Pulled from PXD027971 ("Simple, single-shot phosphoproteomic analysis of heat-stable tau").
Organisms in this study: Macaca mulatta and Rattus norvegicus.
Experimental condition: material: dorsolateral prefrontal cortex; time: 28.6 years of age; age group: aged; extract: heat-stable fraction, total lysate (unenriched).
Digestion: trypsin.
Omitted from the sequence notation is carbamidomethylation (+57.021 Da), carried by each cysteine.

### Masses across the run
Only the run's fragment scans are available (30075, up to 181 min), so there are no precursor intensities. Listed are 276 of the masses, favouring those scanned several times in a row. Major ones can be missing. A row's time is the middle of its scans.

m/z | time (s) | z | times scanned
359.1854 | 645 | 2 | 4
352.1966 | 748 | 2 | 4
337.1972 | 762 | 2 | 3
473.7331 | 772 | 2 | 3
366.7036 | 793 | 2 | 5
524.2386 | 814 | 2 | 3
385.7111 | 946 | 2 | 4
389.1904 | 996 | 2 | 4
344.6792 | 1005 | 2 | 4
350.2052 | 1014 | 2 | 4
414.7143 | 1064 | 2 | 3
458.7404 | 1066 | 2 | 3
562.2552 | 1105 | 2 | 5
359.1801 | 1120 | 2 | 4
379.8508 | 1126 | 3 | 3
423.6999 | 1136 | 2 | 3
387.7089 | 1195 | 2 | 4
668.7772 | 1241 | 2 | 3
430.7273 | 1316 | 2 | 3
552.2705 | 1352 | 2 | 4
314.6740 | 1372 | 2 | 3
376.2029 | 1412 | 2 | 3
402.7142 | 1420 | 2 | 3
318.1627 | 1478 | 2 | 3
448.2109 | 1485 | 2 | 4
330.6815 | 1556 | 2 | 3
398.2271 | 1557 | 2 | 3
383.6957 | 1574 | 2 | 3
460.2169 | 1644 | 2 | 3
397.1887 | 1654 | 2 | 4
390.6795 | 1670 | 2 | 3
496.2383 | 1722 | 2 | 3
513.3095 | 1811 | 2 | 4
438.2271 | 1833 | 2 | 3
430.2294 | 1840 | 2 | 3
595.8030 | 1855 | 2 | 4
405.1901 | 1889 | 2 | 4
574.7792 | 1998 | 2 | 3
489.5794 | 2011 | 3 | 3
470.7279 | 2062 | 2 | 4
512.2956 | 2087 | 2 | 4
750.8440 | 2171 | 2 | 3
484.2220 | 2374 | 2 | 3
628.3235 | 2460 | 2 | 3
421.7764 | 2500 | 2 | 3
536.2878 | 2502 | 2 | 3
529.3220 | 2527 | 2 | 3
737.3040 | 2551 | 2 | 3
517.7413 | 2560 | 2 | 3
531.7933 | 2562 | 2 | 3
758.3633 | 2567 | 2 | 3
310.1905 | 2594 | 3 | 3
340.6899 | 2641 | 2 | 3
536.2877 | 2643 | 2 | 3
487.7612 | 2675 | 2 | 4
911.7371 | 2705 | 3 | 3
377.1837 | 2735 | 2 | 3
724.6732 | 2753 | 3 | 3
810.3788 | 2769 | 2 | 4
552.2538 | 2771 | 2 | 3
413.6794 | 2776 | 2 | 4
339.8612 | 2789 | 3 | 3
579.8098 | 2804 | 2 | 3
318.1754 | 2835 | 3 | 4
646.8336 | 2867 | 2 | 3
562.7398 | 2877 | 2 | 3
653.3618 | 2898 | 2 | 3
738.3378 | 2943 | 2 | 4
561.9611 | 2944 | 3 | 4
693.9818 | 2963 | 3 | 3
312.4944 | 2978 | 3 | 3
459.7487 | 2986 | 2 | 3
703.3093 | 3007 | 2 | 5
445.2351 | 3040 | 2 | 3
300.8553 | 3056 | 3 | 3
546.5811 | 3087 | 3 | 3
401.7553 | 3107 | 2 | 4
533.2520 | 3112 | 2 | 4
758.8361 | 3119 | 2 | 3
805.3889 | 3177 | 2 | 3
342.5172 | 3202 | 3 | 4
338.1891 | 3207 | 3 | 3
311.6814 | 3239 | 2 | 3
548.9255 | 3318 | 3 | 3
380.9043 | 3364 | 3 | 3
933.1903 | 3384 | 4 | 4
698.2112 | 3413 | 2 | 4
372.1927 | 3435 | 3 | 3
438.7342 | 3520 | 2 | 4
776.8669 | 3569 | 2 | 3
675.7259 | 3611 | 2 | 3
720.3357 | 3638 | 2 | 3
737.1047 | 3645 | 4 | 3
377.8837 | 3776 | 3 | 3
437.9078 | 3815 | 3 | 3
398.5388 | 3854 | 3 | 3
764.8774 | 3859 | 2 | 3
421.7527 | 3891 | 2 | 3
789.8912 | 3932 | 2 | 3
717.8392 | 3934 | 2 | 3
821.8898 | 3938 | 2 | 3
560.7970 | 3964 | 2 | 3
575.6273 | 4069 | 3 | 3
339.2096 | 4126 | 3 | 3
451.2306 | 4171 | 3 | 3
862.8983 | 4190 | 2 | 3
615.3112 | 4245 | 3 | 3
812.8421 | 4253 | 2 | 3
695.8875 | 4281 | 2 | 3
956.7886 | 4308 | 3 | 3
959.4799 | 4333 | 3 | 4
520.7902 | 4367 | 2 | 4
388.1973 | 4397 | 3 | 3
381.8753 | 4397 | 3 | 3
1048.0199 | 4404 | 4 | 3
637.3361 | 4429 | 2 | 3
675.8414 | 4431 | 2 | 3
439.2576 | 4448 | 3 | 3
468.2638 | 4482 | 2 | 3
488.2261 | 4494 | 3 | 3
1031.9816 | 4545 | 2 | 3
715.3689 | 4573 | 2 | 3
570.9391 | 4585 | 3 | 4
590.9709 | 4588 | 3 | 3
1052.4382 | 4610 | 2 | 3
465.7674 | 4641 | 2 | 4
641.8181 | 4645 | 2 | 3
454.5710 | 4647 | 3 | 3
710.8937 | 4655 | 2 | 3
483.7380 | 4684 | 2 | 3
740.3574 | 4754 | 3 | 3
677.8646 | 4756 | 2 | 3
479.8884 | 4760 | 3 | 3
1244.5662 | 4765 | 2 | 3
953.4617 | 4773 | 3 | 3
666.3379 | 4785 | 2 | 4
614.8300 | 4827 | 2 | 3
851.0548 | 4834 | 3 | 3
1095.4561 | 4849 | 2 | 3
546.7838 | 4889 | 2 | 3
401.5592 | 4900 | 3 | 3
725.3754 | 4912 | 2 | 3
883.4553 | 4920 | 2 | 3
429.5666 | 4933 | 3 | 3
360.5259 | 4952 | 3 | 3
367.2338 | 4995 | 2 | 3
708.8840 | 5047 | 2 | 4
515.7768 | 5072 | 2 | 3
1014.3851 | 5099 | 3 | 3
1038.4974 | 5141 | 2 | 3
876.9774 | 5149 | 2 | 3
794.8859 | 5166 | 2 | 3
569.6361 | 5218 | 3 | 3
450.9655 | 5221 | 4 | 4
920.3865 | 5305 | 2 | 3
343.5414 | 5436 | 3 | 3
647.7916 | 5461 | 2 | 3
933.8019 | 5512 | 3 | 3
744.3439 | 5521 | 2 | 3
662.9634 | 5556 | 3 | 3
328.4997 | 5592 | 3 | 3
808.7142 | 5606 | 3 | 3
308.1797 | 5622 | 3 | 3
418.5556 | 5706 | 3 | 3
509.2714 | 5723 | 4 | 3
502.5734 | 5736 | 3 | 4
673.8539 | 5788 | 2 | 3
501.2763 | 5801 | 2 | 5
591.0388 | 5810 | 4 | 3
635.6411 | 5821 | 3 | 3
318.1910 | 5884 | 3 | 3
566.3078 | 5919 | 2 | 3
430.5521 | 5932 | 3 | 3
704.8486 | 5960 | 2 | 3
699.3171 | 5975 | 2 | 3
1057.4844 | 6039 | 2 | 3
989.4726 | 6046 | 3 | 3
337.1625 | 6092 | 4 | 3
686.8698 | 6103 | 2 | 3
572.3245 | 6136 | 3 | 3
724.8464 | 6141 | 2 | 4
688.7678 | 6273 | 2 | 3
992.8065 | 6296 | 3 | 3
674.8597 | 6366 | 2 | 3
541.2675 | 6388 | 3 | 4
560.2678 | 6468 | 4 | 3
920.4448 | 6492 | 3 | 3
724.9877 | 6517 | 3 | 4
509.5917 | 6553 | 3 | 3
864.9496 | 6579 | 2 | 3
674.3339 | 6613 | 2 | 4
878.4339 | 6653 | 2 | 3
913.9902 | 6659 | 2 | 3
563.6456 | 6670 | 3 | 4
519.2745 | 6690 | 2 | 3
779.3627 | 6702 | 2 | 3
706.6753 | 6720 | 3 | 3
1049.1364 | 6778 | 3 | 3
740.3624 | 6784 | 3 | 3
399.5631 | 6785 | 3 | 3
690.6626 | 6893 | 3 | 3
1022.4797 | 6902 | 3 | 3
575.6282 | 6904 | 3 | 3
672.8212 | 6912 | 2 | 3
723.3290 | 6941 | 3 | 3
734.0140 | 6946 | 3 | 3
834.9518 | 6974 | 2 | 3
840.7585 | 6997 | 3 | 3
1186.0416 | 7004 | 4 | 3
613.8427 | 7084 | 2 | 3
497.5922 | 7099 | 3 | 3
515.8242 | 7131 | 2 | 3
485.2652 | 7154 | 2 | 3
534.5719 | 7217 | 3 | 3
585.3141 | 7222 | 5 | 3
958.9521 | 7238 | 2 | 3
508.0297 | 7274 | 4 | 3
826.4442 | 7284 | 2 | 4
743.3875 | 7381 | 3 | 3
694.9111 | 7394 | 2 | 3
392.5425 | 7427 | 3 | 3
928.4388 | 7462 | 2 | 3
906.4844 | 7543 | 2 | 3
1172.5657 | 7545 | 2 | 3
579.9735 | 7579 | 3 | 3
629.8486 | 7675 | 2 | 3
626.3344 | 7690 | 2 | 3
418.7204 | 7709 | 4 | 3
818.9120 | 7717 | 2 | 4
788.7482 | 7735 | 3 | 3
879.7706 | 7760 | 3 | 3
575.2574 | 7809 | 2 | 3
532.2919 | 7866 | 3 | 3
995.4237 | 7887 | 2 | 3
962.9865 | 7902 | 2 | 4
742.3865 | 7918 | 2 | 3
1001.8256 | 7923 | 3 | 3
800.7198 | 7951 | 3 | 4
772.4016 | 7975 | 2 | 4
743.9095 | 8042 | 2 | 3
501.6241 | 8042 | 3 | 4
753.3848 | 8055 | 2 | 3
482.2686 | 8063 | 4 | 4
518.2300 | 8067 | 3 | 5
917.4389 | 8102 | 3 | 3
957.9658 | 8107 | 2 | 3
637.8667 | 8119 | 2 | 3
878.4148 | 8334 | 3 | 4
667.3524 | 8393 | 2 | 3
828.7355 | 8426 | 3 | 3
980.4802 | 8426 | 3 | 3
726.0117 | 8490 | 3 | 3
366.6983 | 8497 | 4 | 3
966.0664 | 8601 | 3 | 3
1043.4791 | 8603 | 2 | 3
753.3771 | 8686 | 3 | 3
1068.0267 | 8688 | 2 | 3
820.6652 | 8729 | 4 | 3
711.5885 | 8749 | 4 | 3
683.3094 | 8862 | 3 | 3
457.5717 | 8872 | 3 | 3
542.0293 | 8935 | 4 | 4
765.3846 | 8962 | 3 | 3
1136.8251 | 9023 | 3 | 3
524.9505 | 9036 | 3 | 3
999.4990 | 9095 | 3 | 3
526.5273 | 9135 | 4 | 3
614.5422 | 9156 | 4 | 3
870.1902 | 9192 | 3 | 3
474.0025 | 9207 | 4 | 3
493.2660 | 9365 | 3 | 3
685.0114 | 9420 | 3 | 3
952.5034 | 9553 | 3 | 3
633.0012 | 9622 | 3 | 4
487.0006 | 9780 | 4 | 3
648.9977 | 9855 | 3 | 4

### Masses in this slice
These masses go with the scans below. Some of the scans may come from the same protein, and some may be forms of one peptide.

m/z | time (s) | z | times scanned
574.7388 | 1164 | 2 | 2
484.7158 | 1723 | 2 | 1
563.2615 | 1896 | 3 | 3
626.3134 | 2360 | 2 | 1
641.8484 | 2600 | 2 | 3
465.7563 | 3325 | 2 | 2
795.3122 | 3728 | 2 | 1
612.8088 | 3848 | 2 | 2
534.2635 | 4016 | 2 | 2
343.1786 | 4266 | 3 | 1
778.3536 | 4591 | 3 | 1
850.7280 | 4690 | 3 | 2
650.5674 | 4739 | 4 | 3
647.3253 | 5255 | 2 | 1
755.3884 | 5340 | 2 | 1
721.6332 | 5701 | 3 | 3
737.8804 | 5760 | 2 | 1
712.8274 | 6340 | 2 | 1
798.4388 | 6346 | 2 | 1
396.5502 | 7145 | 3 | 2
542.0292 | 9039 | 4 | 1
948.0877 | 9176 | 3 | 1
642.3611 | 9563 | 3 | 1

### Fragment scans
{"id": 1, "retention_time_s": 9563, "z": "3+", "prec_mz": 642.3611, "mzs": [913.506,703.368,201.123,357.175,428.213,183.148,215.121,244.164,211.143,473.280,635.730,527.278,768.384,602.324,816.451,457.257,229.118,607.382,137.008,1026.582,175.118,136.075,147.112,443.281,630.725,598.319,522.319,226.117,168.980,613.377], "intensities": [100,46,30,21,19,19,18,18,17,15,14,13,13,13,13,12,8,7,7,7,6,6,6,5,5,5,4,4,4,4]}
Candidate peptides:
1. DIQAVATSLLPLTEANLR (confident, 99%)
Source protein: Shiftless antiviral inhibitor of ribosomal frameshifting (SHFL, A0A5F8AHH5)
Assigned peaks: [(175.118, "y1 +R"), (473.280, "y4 +ANL"), (602.324, "y5 +E"), (703.368, "y6 +T"), (816.451, "y7 +L"), (913.506, "y8 +P"), (457.257, "y8^2"), (1026.582, "y9 +L"), (229.118, "b2 +DI"), (357.175, "b3 +Q"), (428.213, "b4 +A"), (527.278, "b5 +V"), (598.319, "b6 +A"), (768.384, "b8-18"), (201.123, "a2"), (183.148, "internal LP-28"), (211.143, "internal LP")]

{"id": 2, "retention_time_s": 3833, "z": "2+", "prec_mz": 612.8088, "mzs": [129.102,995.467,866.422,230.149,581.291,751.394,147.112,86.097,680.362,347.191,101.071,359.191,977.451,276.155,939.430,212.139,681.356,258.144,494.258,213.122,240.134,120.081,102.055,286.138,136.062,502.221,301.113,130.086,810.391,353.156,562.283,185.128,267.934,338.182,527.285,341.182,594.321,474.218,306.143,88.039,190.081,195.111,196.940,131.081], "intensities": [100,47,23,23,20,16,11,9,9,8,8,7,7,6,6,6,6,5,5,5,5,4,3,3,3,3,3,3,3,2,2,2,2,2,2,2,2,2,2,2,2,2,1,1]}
Candidate peptides:
1. TKEDAVSFAEK (confident, 99%)
Source protein: NADH dehydrogenase [ubiquinone] iron-sulfur protein 4, mitochondrial (EGK_16476, A0A8J8XAH3)
Assigned peaks: [(147.112, "y1 +K"), (276.155, "y2 +E"), (347.191, "y3 +A"), (494.258, "y4 +F"), (581.291, "y5 +S"), (680.362, "y6 +V"), (751.394, "y7 +A"), (866.422, "y8 +D"), (995.467, "y9 +E"), (562.283, "y10^2 +K"), (230.149, "b2 +TK"), (359.191, "b3 +E"), (474.218, "b4 +D"), (129.102, "y1-18"), (130.086, "y1-17"), (258.144, "y2-18"), (977.451, "y9-18"), (212.139, "b2-18"), (213.122, "b2-17"), (341.182, "b3-18"), (286.138, "internal DAV"), (306.143, "internal SFA"), (88.039, "D immonium"), (102.055, "E immonium"), (120.081, "F immonium")]

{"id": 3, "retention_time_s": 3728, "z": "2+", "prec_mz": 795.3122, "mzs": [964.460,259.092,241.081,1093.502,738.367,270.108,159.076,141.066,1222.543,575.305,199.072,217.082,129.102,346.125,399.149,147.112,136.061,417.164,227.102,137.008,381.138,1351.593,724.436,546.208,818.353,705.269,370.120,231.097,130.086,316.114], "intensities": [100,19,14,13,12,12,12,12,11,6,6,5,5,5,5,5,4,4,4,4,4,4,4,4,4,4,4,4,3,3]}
Candidate peptides: none found

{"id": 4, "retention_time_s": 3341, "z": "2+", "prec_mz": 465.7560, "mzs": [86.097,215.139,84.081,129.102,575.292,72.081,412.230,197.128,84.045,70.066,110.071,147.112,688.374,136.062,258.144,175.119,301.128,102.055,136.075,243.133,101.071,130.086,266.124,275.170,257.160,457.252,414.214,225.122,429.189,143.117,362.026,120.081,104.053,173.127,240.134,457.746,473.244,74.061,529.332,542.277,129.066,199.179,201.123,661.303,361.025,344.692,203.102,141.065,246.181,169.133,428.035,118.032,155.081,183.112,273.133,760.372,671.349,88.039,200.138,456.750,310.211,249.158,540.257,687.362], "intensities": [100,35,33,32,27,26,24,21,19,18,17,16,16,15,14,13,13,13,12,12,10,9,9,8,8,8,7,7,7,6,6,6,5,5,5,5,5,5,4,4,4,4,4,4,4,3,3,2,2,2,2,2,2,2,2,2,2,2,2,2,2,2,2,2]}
Candidate peptides:
1. ELIYHQK (confident, 99%)
Source protein: Ig-like domain-containing protein (EGK_02589, G7N2S2)
Assigned peaks: [(147.112, "y1 +K"), (275.170, "y2 +Q"), (412.230, "y3 +H"), (575.292, "y4 +Y"), (688.374, "y5 +I"), (344.692, "y5^2"), (243.133, "b2 +EL"), (129.102, "y1-18"), (130.086, "y1-17"), (257.160, "y2-18"), (258.144, "y2-17"), (671.349, "y5-17"), (225.122, "b2-18"), (102.055, "a1"), (215.139, "a2"), (456.750, "p-18^2"), (266.124, "internal HQ"), (273.133, "internal YH-28"), (301.128, "internal YH"), (414.214, "internal IYH"), (429.189, "internal YHQ"), (84.045, "E-18 immonium"), (84.081, "K-17 immonium"), (86.097, "L/I immonium"), (101.071, "Q immonium"), (110.071, "H immonium"), (136.075, "Y immonium")]

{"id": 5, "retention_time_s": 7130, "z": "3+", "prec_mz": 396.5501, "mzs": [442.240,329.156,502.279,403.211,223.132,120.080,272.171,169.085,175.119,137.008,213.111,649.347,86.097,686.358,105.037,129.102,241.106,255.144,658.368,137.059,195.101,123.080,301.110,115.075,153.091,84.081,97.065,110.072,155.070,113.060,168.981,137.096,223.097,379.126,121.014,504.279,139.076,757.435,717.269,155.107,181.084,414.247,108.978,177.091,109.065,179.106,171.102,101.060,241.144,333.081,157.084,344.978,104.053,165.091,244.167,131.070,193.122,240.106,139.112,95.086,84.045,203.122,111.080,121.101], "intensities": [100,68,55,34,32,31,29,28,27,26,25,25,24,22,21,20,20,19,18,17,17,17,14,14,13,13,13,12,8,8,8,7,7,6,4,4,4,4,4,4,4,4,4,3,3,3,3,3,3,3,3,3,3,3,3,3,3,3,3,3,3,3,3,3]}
Candidate peptides:
1. RGDLPFVMPR (confident, 99%)
Source protein: Myosin-9 (MYH9, A0A1D5R5P8)
Assigned peaks: [(175.119, "y1 +R"), (272.171, "y2 +P"), (403.211, "y3 +M"), (502.279, "y4 +V"), (649.347, "y5 +F"), (329.156, "b3 +RGD"), (442.240, "b4 +L"), (686.358, "b6 +PF"), (255.144, "y2-17"), (213.111, "b4-17^2"), (414.247, "a4"), (658.368, "a6"), (86.097, "L/I immonium"), (104.053, "M immonium"), (120.080, "F immonium")]

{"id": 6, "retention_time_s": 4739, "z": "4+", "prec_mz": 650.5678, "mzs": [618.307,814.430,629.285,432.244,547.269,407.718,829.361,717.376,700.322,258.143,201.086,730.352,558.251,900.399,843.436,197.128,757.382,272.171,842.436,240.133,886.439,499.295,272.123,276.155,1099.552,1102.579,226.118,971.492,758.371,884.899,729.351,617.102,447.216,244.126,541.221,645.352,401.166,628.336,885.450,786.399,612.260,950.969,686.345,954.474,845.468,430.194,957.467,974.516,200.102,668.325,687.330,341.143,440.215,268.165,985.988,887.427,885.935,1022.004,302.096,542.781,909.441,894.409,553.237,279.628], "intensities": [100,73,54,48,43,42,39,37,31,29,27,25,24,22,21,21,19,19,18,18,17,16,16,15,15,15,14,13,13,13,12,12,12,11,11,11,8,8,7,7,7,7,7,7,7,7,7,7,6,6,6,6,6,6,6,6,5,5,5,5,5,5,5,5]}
Candidate peptides: unknown

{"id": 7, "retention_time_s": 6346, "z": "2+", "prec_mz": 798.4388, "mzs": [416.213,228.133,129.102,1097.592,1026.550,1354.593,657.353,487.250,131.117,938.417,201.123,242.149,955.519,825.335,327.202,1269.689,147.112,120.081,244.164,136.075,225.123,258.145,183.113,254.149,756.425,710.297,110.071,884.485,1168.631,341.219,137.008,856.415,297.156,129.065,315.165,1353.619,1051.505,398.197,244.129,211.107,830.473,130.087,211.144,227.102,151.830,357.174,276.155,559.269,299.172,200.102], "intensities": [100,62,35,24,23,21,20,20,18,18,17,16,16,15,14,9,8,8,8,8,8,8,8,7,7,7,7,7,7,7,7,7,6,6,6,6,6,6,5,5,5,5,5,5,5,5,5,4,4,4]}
Candidate peptides:
1. LNVTAAAAQVGLAPGDK (confident, 99%)
Source protein: GPRIN family member 3 (GPRIN3, A0A5F7ZUZ2)
Assigned peaks: [(147.112, "y1 +K"), (416.213, "y4 +PGD"), (487.250, "y5 +A"), (657.353, "y7 +GL"), (756.425, "y8 +V"), (884.485, "y9 +Q"), (955.519, "y10 +A"), (1026.550, "y11 +A"), (1097.592, "y12 +A"), (1168.631, "y13 +A"), (228.133, "b2 +LN"), (327.202, "b3 +V"), (129.102, "y1-18"), (130.087, "y1-17"), (244.129, "y2-18"), (211.107, "b2-17"), (183.113, "internal VT-18"), (200.102, "internal AQ"), (201.123, "internal VT"), (242.149, "internal GLA"), (297.156, "internal NVT-18"), (299.172, "internal AQV"), (315.165, "internal NVT"), (341.219, "internal VGLA")]

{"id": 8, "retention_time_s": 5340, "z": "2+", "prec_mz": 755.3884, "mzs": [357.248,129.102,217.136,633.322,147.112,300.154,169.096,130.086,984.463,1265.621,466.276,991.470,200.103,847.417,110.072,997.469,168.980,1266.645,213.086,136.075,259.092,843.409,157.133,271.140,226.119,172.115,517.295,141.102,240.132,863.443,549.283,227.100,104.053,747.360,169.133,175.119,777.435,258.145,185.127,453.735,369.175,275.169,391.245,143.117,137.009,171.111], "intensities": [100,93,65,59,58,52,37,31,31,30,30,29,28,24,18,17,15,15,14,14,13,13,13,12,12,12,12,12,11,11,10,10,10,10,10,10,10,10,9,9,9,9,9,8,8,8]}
Candidate peptides: no reliable match

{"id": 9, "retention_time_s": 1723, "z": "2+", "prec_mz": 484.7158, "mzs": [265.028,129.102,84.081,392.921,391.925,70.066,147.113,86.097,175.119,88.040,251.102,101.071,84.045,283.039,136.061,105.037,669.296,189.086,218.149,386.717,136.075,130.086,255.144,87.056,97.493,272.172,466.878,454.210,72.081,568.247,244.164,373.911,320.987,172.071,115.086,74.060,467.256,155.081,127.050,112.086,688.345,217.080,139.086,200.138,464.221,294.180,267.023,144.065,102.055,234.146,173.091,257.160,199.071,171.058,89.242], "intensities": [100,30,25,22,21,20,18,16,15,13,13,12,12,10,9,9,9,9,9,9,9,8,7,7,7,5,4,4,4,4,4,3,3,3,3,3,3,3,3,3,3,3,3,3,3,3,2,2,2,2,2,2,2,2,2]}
Candidate peptides:
1. NGQTNCFK (probable, 90%)
Source protein: Ribonuclease pancreatic (RNASE1, Q8SPN5)
Assigned peaks: [(147.113, "y1 +K"), (294.180, "y2 +F"), (454.210, "y3 +C"), (568.247, "y4 +N"), (669.296, "y5 +T"), (172.071, "b2 +NG"), (129.102, "y1-18"), (130.086, "y1-17"), (87.056, "a1"), (74.060, "T immonium"), (84.045, "Q-17 immonium"), (84.081, "K-17 immonium"), (101.071, "Q immonium")]

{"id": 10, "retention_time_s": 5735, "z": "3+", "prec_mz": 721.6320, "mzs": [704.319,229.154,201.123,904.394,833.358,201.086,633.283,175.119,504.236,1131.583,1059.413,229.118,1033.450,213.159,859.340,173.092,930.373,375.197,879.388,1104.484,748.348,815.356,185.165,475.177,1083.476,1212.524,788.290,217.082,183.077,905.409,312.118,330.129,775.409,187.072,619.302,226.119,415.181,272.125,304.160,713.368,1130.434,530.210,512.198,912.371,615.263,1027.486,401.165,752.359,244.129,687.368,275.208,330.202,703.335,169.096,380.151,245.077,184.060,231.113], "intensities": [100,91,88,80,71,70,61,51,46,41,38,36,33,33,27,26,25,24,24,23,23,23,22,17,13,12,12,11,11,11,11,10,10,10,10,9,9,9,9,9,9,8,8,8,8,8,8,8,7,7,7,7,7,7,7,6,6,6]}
Candidate peptides:
1. VGEEDEEAAEAEAEAEEAER (confident, 99%)
Source protein: VGF nerve growth factor inducible (VGF, F6QHR1)
Assigned peaks: [(175.119, "y1 +R"), (304.160, "y2 +E"), (375.197, "y3 +A"), (504.236, "y4 +E"), (633.283, "y5 +E"), (704.319, "y6 +A"), (833.358, "y7 +E"), (904.394, "y8 +A"), (1033.450, "y9 +E"), (1104.484, "y10 +A"), (415.181, "b4"), (530.210, "b5 +D"), (788.290, "b7 +EE"), (859.340, "b8 +A"), (930.373, "b9 +A"), (1059.413, "b10 +E"), (1130.434, "b11 +A"), (615.263, "y5-18"), (815.356, "y7-18"), (512.198, "b5-18"), (912.371, "b9-18"), (173.092, "internal EA-28"), (183.077, "internal EA-18"), (187.072, "internal GE"), (201.086, "internal EA"), (217.082, "internal ED-28"), (245.077, "internal ED"), (272.125, "internal EAA"), (312.118, "internal EEA-18"), (330.129, "internal EEA"), (401.165, "internal EEAA")]

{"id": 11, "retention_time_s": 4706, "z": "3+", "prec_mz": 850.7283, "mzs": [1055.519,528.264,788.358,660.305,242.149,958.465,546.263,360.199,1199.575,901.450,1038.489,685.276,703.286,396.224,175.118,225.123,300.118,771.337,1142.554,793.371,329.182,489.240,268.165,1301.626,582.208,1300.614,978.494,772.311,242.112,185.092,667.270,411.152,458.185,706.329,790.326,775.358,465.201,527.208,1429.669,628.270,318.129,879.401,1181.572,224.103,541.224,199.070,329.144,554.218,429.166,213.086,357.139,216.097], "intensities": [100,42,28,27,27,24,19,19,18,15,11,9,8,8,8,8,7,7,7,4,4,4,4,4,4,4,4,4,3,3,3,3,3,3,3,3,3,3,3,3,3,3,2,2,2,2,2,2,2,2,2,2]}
Candidate peptides:
1. LQSTEFSPSGSETGSPGLQNGEGQR (confident, 99%)
Source protein: Dematin (DMTN, I0FPW9)
Assigned peaks: [(175.118, "y1 +R"), (360.199, "y3 +GQ"), (489.240, "y4 +E"), (546.263, "y5 +G"), (660.305, "y6 +N"), (788.358, "y7 +Q"), (901.450, "y8 +L"), (958.465, "y9 +G"), (1055.519, "y10 +P"), (528.264, "y10^2"), (1142.554, "y11 +S"), (1199.575, "y12 +G"), (1300.614, "y13 +T"), (1429.669, "y14 +E"), (879.401, "y18^2"), (242.149, "b2 +LQ"), (329.182, "b3 +S"), (706.329, "b6 +TEF"), (793.371, "b7 +S"), (771.337, "y7-17"), (1038.489, "y10-17"), (1181.572, "y12-18"), (225.123, "b2-17"), (775.358, "b7-18"), (185.092, "internal SP"), (216.097, "internal QS"), (224.103, "internal PSG-18"), (242.112, "internal PSG"), (268.165, "internal PGL"), (300.118, "internal STE-18"), (318.129, "internal STE"), (329.144, "internal SPSG"), (396.224, "internal PGLQ"), (458.185, "internal PSGSE"), (1301.626, "y13 iso1")]

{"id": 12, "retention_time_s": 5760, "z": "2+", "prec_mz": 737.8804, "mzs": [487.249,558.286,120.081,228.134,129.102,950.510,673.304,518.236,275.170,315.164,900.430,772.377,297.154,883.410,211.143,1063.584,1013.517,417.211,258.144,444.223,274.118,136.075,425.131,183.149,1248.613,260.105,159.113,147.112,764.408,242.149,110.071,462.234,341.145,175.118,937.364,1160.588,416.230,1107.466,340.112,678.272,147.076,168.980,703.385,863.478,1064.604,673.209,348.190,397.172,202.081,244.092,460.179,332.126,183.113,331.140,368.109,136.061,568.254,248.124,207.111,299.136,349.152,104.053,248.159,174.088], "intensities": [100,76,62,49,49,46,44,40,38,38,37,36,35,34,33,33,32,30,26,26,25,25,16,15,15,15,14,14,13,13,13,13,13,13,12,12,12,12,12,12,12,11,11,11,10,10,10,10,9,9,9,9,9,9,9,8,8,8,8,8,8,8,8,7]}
Candidate peptides:
1. LNSFIQVDAPDQK (confident, 99%)
Source protein: Adenomatous polyposis coli protein (EGK_16751, G7MVJ3)
Assigned peaks: [(147.112, "y1 +K"), (275.170, "y2 +Q"), (487.249, "y4 +PD"), (558.286, "y5 +A"), (673.304, "y6 +D"), (772.377, "y7 +V"), (900.430, "y8 +Q"), (1013.517, "y9 +I"), (1160.588, "y10 +F"), (228.134, "b2 +LN"), (315.164, "b3 +S"), (462.234, "b4 +F"), (703.385, "b6 +IQ"), (129.102, "y1-18"), (258.144, "y2-17"), (883.410, "y8-17"), (297.154, "b3-18"), (444.223, "b4-18"), (174.088, "internal NS-28"), (202.081, "internal NS"), (242.149, "internal IQ"), (244.092, "internal DQ"), (341.145, "internal PDQ"), (348.190, "internal SFI"), (120.081, "F immonium")]

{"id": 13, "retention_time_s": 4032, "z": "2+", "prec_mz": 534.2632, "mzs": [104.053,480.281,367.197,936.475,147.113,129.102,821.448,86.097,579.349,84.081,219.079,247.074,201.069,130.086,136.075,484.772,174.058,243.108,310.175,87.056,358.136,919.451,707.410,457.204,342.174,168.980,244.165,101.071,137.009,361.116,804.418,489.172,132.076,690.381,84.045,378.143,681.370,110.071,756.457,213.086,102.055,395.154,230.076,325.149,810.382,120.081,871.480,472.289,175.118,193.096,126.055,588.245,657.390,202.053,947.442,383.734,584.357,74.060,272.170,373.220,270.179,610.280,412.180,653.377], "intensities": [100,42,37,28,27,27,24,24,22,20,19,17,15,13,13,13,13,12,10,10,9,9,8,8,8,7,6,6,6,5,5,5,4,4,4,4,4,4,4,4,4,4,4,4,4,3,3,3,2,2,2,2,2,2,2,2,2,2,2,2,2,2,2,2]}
Candidate peptides:
1. MDNQVLGYK (confident, 99%)
Source protein: Dematin (DMTN, I0FPW9)
Assigned peaks: [(147.113, "y1 +K"), (310.175, "y2 +Y"), (367.197, "y3 +G"), (480.281, "y4 +L"), (579.349, "y5 +V"), (707.410, "y6 +Q"), (821.448, "y7 +N"), (936.475, "y8 +D"), (247.074, "b2 +MD"), (361.116, "b3 +N"), (489.172, "b4 +Q"), (588.245, "b5 +V"), (129.102, "y1-18"), (130.086, "y1-17"), (690.381, "y6-17"), (804.418, "y7-17"), (919.451, "y8-17"), (219.079, "a2"), (230.076, "internal DN"), (243.108, "internal NQ"), (270.179, "internal VLG"), (342.174, "internal NQV"), (358.136, "internal DNQ"), (457.204, "internal DNQV"), (84.045, "Q-17 immonium"), (84.081, "K-17 immonium"), (86.097, "L/I immonium"), (87.056, "N immonium"), (101.071, "Q immonium"), (104.053, "M immonium"), (136.075, "Y immonium")]

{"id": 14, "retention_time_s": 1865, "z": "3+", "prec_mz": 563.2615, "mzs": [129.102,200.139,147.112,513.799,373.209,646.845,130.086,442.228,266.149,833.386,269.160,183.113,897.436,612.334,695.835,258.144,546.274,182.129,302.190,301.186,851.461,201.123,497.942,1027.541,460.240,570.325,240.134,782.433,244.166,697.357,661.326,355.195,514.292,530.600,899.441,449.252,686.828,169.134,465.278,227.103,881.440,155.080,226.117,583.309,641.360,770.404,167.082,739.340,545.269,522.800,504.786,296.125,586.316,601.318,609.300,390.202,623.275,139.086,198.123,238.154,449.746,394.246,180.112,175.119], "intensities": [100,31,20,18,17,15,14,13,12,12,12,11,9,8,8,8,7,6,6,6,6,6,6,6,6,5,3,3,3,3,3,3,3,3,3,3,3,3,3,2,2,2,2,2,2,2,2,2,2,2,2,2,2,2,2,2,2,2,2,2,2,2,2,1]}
Candidate peptides: no reliable match

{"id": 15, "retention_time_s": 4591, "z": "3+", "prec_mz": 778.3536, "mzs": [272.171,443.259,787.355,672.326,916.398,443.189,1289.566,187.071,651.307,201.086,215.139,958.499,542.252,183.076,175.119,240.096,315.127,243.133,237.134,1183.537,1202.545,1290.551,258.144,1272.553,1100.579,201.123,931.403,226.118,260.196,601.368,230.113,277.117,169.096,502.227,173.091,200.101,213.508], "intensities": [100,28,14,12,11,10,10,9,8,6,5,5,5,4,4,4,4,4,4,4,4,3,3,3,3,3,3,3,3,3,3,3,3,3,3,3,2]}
Candidate peptides:
1. DAQQVTSNSLSGTQEDGLDDPR (confident, 99%)
Source protein: Alpha-2-macroglobulin receptor-associated protein (LRPAP1, A0A5F7ZYE4)
Assigned peaks: [(175.119, "y1 +R"), (272.171, "y2 +P"), (502.227, "y4 +DD"), (672.326, "y6 +GL"), (787.355, "y7 +D"), (916.398, "y8 +E"), (1202.545, "y11 +GTQ"), (1289.566, "y12 +S"), (187.071, "b2 +DA"), (315.127, "b3 +Q"), (443.189, "b4 +Q"), (542.252, "b5 +V"), (931.403, "b9"), (1272.553, "b13-17"), (200.101, "internal AQ"), (201.123, "internal VT"), (230.113, "internal TQ"), (258.144, "internal LSG")]

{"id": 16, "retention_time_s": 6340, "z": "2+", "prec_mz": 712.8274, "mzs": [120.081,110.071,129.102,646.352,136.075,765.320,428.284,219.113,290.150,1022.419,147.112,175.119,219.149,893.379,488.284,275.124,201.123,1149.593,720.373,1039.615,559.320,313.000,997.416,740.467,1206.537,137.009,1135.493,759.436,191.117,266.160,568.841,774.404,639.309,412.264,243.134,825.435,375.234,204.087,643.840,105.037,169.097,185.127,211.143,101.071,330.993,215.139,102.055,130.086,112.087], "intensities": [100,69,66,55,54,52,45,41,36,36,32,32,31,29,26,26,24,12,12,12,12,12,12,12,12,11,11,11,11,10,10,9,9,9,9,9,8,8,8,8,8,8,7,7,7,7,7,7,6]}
Candidate peptides: unassigned

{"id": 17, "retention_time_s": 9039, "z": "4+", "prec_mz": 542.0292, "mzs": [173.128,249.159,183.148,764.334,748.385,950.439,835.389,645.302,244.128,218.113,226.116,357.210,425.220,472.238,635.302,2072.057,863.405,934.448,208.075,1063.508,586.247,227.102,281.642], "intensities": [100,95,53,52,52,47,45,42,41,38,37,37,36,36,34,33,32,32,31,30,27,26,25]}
Candidate peptides:
1. LYDKIDPEKLSVDSHFMK (probable, 90%)
Source protein: Acyl carrier protein (EGK_12602, G7NQ15)
Assigned peaks: [(425.220, "y3 +FMK"), (281.642, "y4^2 +H"), (764.334, "y6 +DS"), (863.405, "y7 +V"), (950.439, "y8 +S"), (1063.508, "y9 +L"), (748.385, "b6"), (249.159, "a2"), (357.210, "internal DKI"), (472.238, "internal DKID")]

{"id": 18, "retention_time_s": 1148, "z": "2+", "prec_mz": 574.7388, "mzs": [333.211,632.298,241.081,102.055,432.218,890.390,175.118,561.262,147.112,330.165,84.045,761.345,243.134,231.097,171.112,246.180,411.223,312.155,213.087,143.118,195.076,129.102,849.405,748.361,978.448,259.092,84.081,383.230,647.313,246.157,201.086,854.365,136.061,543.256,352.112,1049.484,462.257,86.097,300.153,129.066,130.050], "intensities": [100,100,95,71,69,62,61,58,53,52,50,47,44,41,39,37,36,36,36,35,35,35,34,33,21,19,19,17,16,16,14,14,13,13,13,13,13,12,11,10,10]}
Candidate peptides:
1. EEEEAEQER (confident, 99%)
Source protein: VGF nerve growth factor inducible (VGF, F6QHR1)
Assigned peaks: [(175.118, "y1 +R"), (432.218, "y3 +QE"), (561.262, "y4 +E"), (632.298, "y5 +A"), (761.345, "y6 +E"), (890.390, "y7 +E"), (259.092, "b2 +EE"), (543.256, "y4-18"), (241.081, "b2-18"), (102.055, "a1"), (231.097, "a2"), (201.086, "internal EA"), (84.045, "E-18 immonium")]

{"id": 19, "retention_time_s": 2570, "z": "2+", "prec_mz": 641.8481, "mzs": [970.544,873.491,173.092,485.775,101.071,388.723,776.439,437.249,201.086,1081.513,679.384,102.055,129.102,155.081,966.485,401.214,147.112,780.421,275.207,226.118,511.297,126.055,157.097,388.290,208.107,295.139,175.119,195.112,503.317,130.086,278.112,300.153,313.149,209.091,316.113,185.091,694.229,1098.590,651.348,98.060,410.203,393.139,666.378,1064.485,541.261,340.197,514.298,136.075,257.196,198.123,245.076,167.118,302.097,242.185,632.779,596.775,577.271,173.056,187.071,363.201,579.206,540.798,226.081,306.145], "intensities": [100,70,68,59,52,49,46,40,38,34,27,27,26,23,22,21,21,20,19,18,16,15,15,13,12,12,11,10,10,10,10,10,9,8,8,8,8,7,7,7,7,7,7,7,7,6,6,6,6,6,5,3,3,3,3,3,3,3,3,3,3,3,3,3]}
Candidate peptides:
1. SPQPPPPAPAPAR (confident, 99%)
Source protein: VGF nerve growth factor inducible (VGF, F6QHR1)
Assigned peaks: [(175.119, "y1 +R"), (511.297, "y5"), (679.384, "y7 +PA"), (340.197, "y7^2"), (776.439, "y8 +P"), (388.723, "y8^2"), (873.491, "y9 +P"), (437.249, "y9^2"), (970.544, "y10 +P"), (485.775, "y10^2"), (185.091, "b2 +SP"), (313.149, "b3 +Q"), (410.203, "b4 +P"), (295.139, "b3-18"), (157.097, "a2"), (167.118, "internal PP-28"), (195.112, "internal PP"), (198.123, "internal PQ-28"), (226.118, "internal PQ"), (363.201, "internal PPPA"), (101.071, "Q immonium")]

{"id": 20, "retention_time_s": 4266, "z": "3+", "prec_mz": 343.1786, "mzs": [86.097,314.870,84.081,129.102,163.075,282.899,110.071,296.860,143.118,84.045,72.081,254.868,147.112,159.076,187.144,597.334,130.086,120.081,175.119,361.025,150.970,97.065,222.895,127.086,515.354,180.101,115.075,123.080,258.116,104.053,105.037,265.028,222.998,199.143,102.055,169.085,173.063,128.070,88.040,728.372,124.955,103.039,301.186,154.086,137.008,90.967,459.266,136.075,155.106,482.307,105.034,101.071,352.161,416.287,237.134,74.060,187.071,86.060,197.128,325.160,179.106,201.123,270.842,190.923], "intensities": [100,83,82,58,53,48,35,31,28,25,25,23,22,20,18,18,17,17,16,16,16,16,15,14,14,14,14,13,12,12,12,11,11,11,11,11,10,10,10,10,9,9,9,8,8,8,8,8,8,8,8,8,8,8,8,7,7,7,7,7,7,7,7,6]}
Candidate peptides:
1. IDAMDVHVK (probable, 95%)
Source protein: Prolow-density lipoprotein receptor-related protein 1 (Lrp1, G3V928, Rattus norvegicus)
Assigned peaks: [(147.112, "y1 +K"), (74.060, "y1^2"), (482.307, "y4 +VHV"), (597.334, "y5 +D"), (728.372, "y6 +M"), (129.102, "y1-18"), (130.086, "y1-17"), (201.123, "a2"), (352.161, "internal DVH"), (72.081, "V immonium"), (84.081, "K-17 immonium"), (86.097, "L/I immonium"), (88.040, "D immonium"), (104.053, "M immonium"), (110.071, "H immonium")]

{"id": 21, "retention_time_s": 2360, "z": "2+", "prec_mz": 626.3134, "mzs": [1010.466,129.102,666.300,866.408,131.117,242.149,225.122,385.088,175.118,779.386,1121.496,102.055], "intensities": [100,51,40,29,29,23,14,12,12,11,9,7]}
Candidate peptides:
1. LQGSSLSSESTR (probable, 90%)
Source protein: Adenomatous polyposis coli protein (EGK_16751, G7MVJ3)
Assigned peaks: [(175.118, "y1 +R"), (666.300, "y6"), (779.386, "y7 +L"), (866.408, "y8 +S"), (1010.466, "y10 +GS"), (242.149, "b2 +LQ"), (1121.496, "y11-17"), (225.122, "b2-17"), (102.055, "E immonium")]

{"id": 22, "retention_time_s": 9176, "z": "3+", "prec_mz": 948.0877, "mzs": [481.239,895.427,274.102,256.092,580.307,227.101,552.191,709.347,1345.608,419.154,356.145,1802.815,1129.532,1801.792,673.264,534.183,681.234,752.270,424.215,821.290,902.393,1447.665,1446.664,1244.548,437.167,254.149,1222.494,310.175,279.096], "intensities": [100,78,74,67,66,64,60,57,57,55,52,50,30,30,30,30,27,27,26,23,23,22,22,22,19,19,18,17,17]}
Candidate peptides:
1. (+42.01)-MSVTYDDSVGVEVSSDSFWEVGNYK (probable, 90%)
Source protein: Protein kinase C and casein kinase substrate in neurons 2 protein (Pacsin2, Q9QY17, Rattus norvegicus)
Assigned peaks: [(310.175, "y2 +YK"), (424.215, "y3 +N"), (481.239, "y4 +G"), (580.307, "y5 +V"), (709.347, "y6 +E"), (895.427, "y7 +W"), (1129.532, "y9 +SF"), (1244.548, "y10 +D"), (1802.815, "y16"), (437.167, "internal SDSF")]

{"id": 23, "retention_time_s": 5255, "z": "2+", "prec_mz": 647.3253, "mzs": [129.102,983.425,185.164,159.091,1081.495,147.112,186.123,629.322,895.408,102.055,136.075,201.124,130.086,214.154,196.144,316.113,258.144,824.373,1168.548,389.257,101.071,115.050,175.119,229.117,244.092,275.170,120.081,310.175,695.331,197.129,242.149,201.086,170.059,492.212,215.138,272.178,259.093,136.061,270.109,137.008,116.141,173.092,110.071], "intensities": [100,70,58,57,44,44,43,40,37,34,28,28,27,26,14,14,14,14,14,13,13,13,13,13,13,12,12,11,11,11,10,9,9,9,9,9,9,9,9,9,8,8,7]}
Candidate peptides: not identified

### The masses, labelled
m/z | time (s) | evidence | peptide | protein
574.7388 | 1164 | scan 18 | EEEEAEQER | VGF
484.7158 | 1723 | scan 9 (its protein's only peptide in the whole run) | NGQTNCFK | RNASE1 (rests on one peptide)
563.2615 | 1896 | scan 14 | not assigned | -
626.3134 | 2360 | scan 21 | LQGSSLSSESTR | Adenomatous polyposis coli protein (G7MVJ3)
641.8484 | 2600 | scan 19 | SPQPPPPAPAPAR | VGF
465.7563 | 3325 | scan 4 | ELIYHQK | Ig-like domain-containing protein (G7N2S2)
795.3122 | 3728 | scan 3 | not assigned | -
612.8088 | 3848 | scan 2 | TKEDAVSFAEK | NADH dehydrogenase [ubiquinone] iron-sulfur protein 4, mitochondrial (A0A8J8XAH3)
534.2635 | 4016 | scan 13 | MDNQVLGYK | DMTN
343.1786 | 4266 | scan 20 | IDAMDVHVK | Lrp1
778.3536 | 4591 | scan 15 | DAQQVTSNSLSGTQEDGLDDPR | LRPAP1
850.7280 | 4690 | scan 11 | LQSTEFSPSGSETGSPGLQNGEGQR | DMTN
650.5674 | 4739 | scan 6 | not assigned | -
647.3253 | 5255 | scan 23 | not assigned | -
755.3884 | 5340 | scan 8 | not assigned | -
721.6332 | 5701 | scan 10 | VGEEDEEAAEAEAEAEEAER | VGF
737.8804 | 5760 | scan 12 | LNSFIQVDAPDQK | Adenomatous polyposis coli protein (G7MVJ3)
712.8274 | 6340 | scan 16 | not assigned | -
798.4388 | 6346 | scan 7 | LNVTAAAAQVGLAPGDK | GPRIN3
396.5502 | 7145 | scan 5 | RGDLPFVMPR | MYH9
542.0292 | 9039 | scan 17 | LYDKIDPEKLSVDSHFMK | Acyl carrier protein (G7NQ15)
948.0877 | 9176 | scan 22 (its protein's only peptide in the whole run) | (+42.01)-MSVTYDDSVGVEVSSDSFWEVGNYK | Pacsin2 (rests on one peptide)
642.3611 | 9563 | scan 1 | DIQAVATSLLPLTEANLR | SHFL

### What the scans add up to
- Scans 10, 18 and 19: 3 peptides of VGF nerve growth factor inducible (VGF, F6QHR1). These scans cover residues 363-371, 378-397 and 505-517 of its 615 residues.
- Scans 11 and 13: 2 peptides of Dematin (DMTN, I0FPW9). These scans cover residues 34-42 and 301-325 of its 405 residues.
- Scans 12 and 21: 2 peptides of Adenomatous polyposis coli protein (EGK_16751, G7MVJ3). These scans cover residues 1431-1442 and 2816-2828 of its 2937 residues.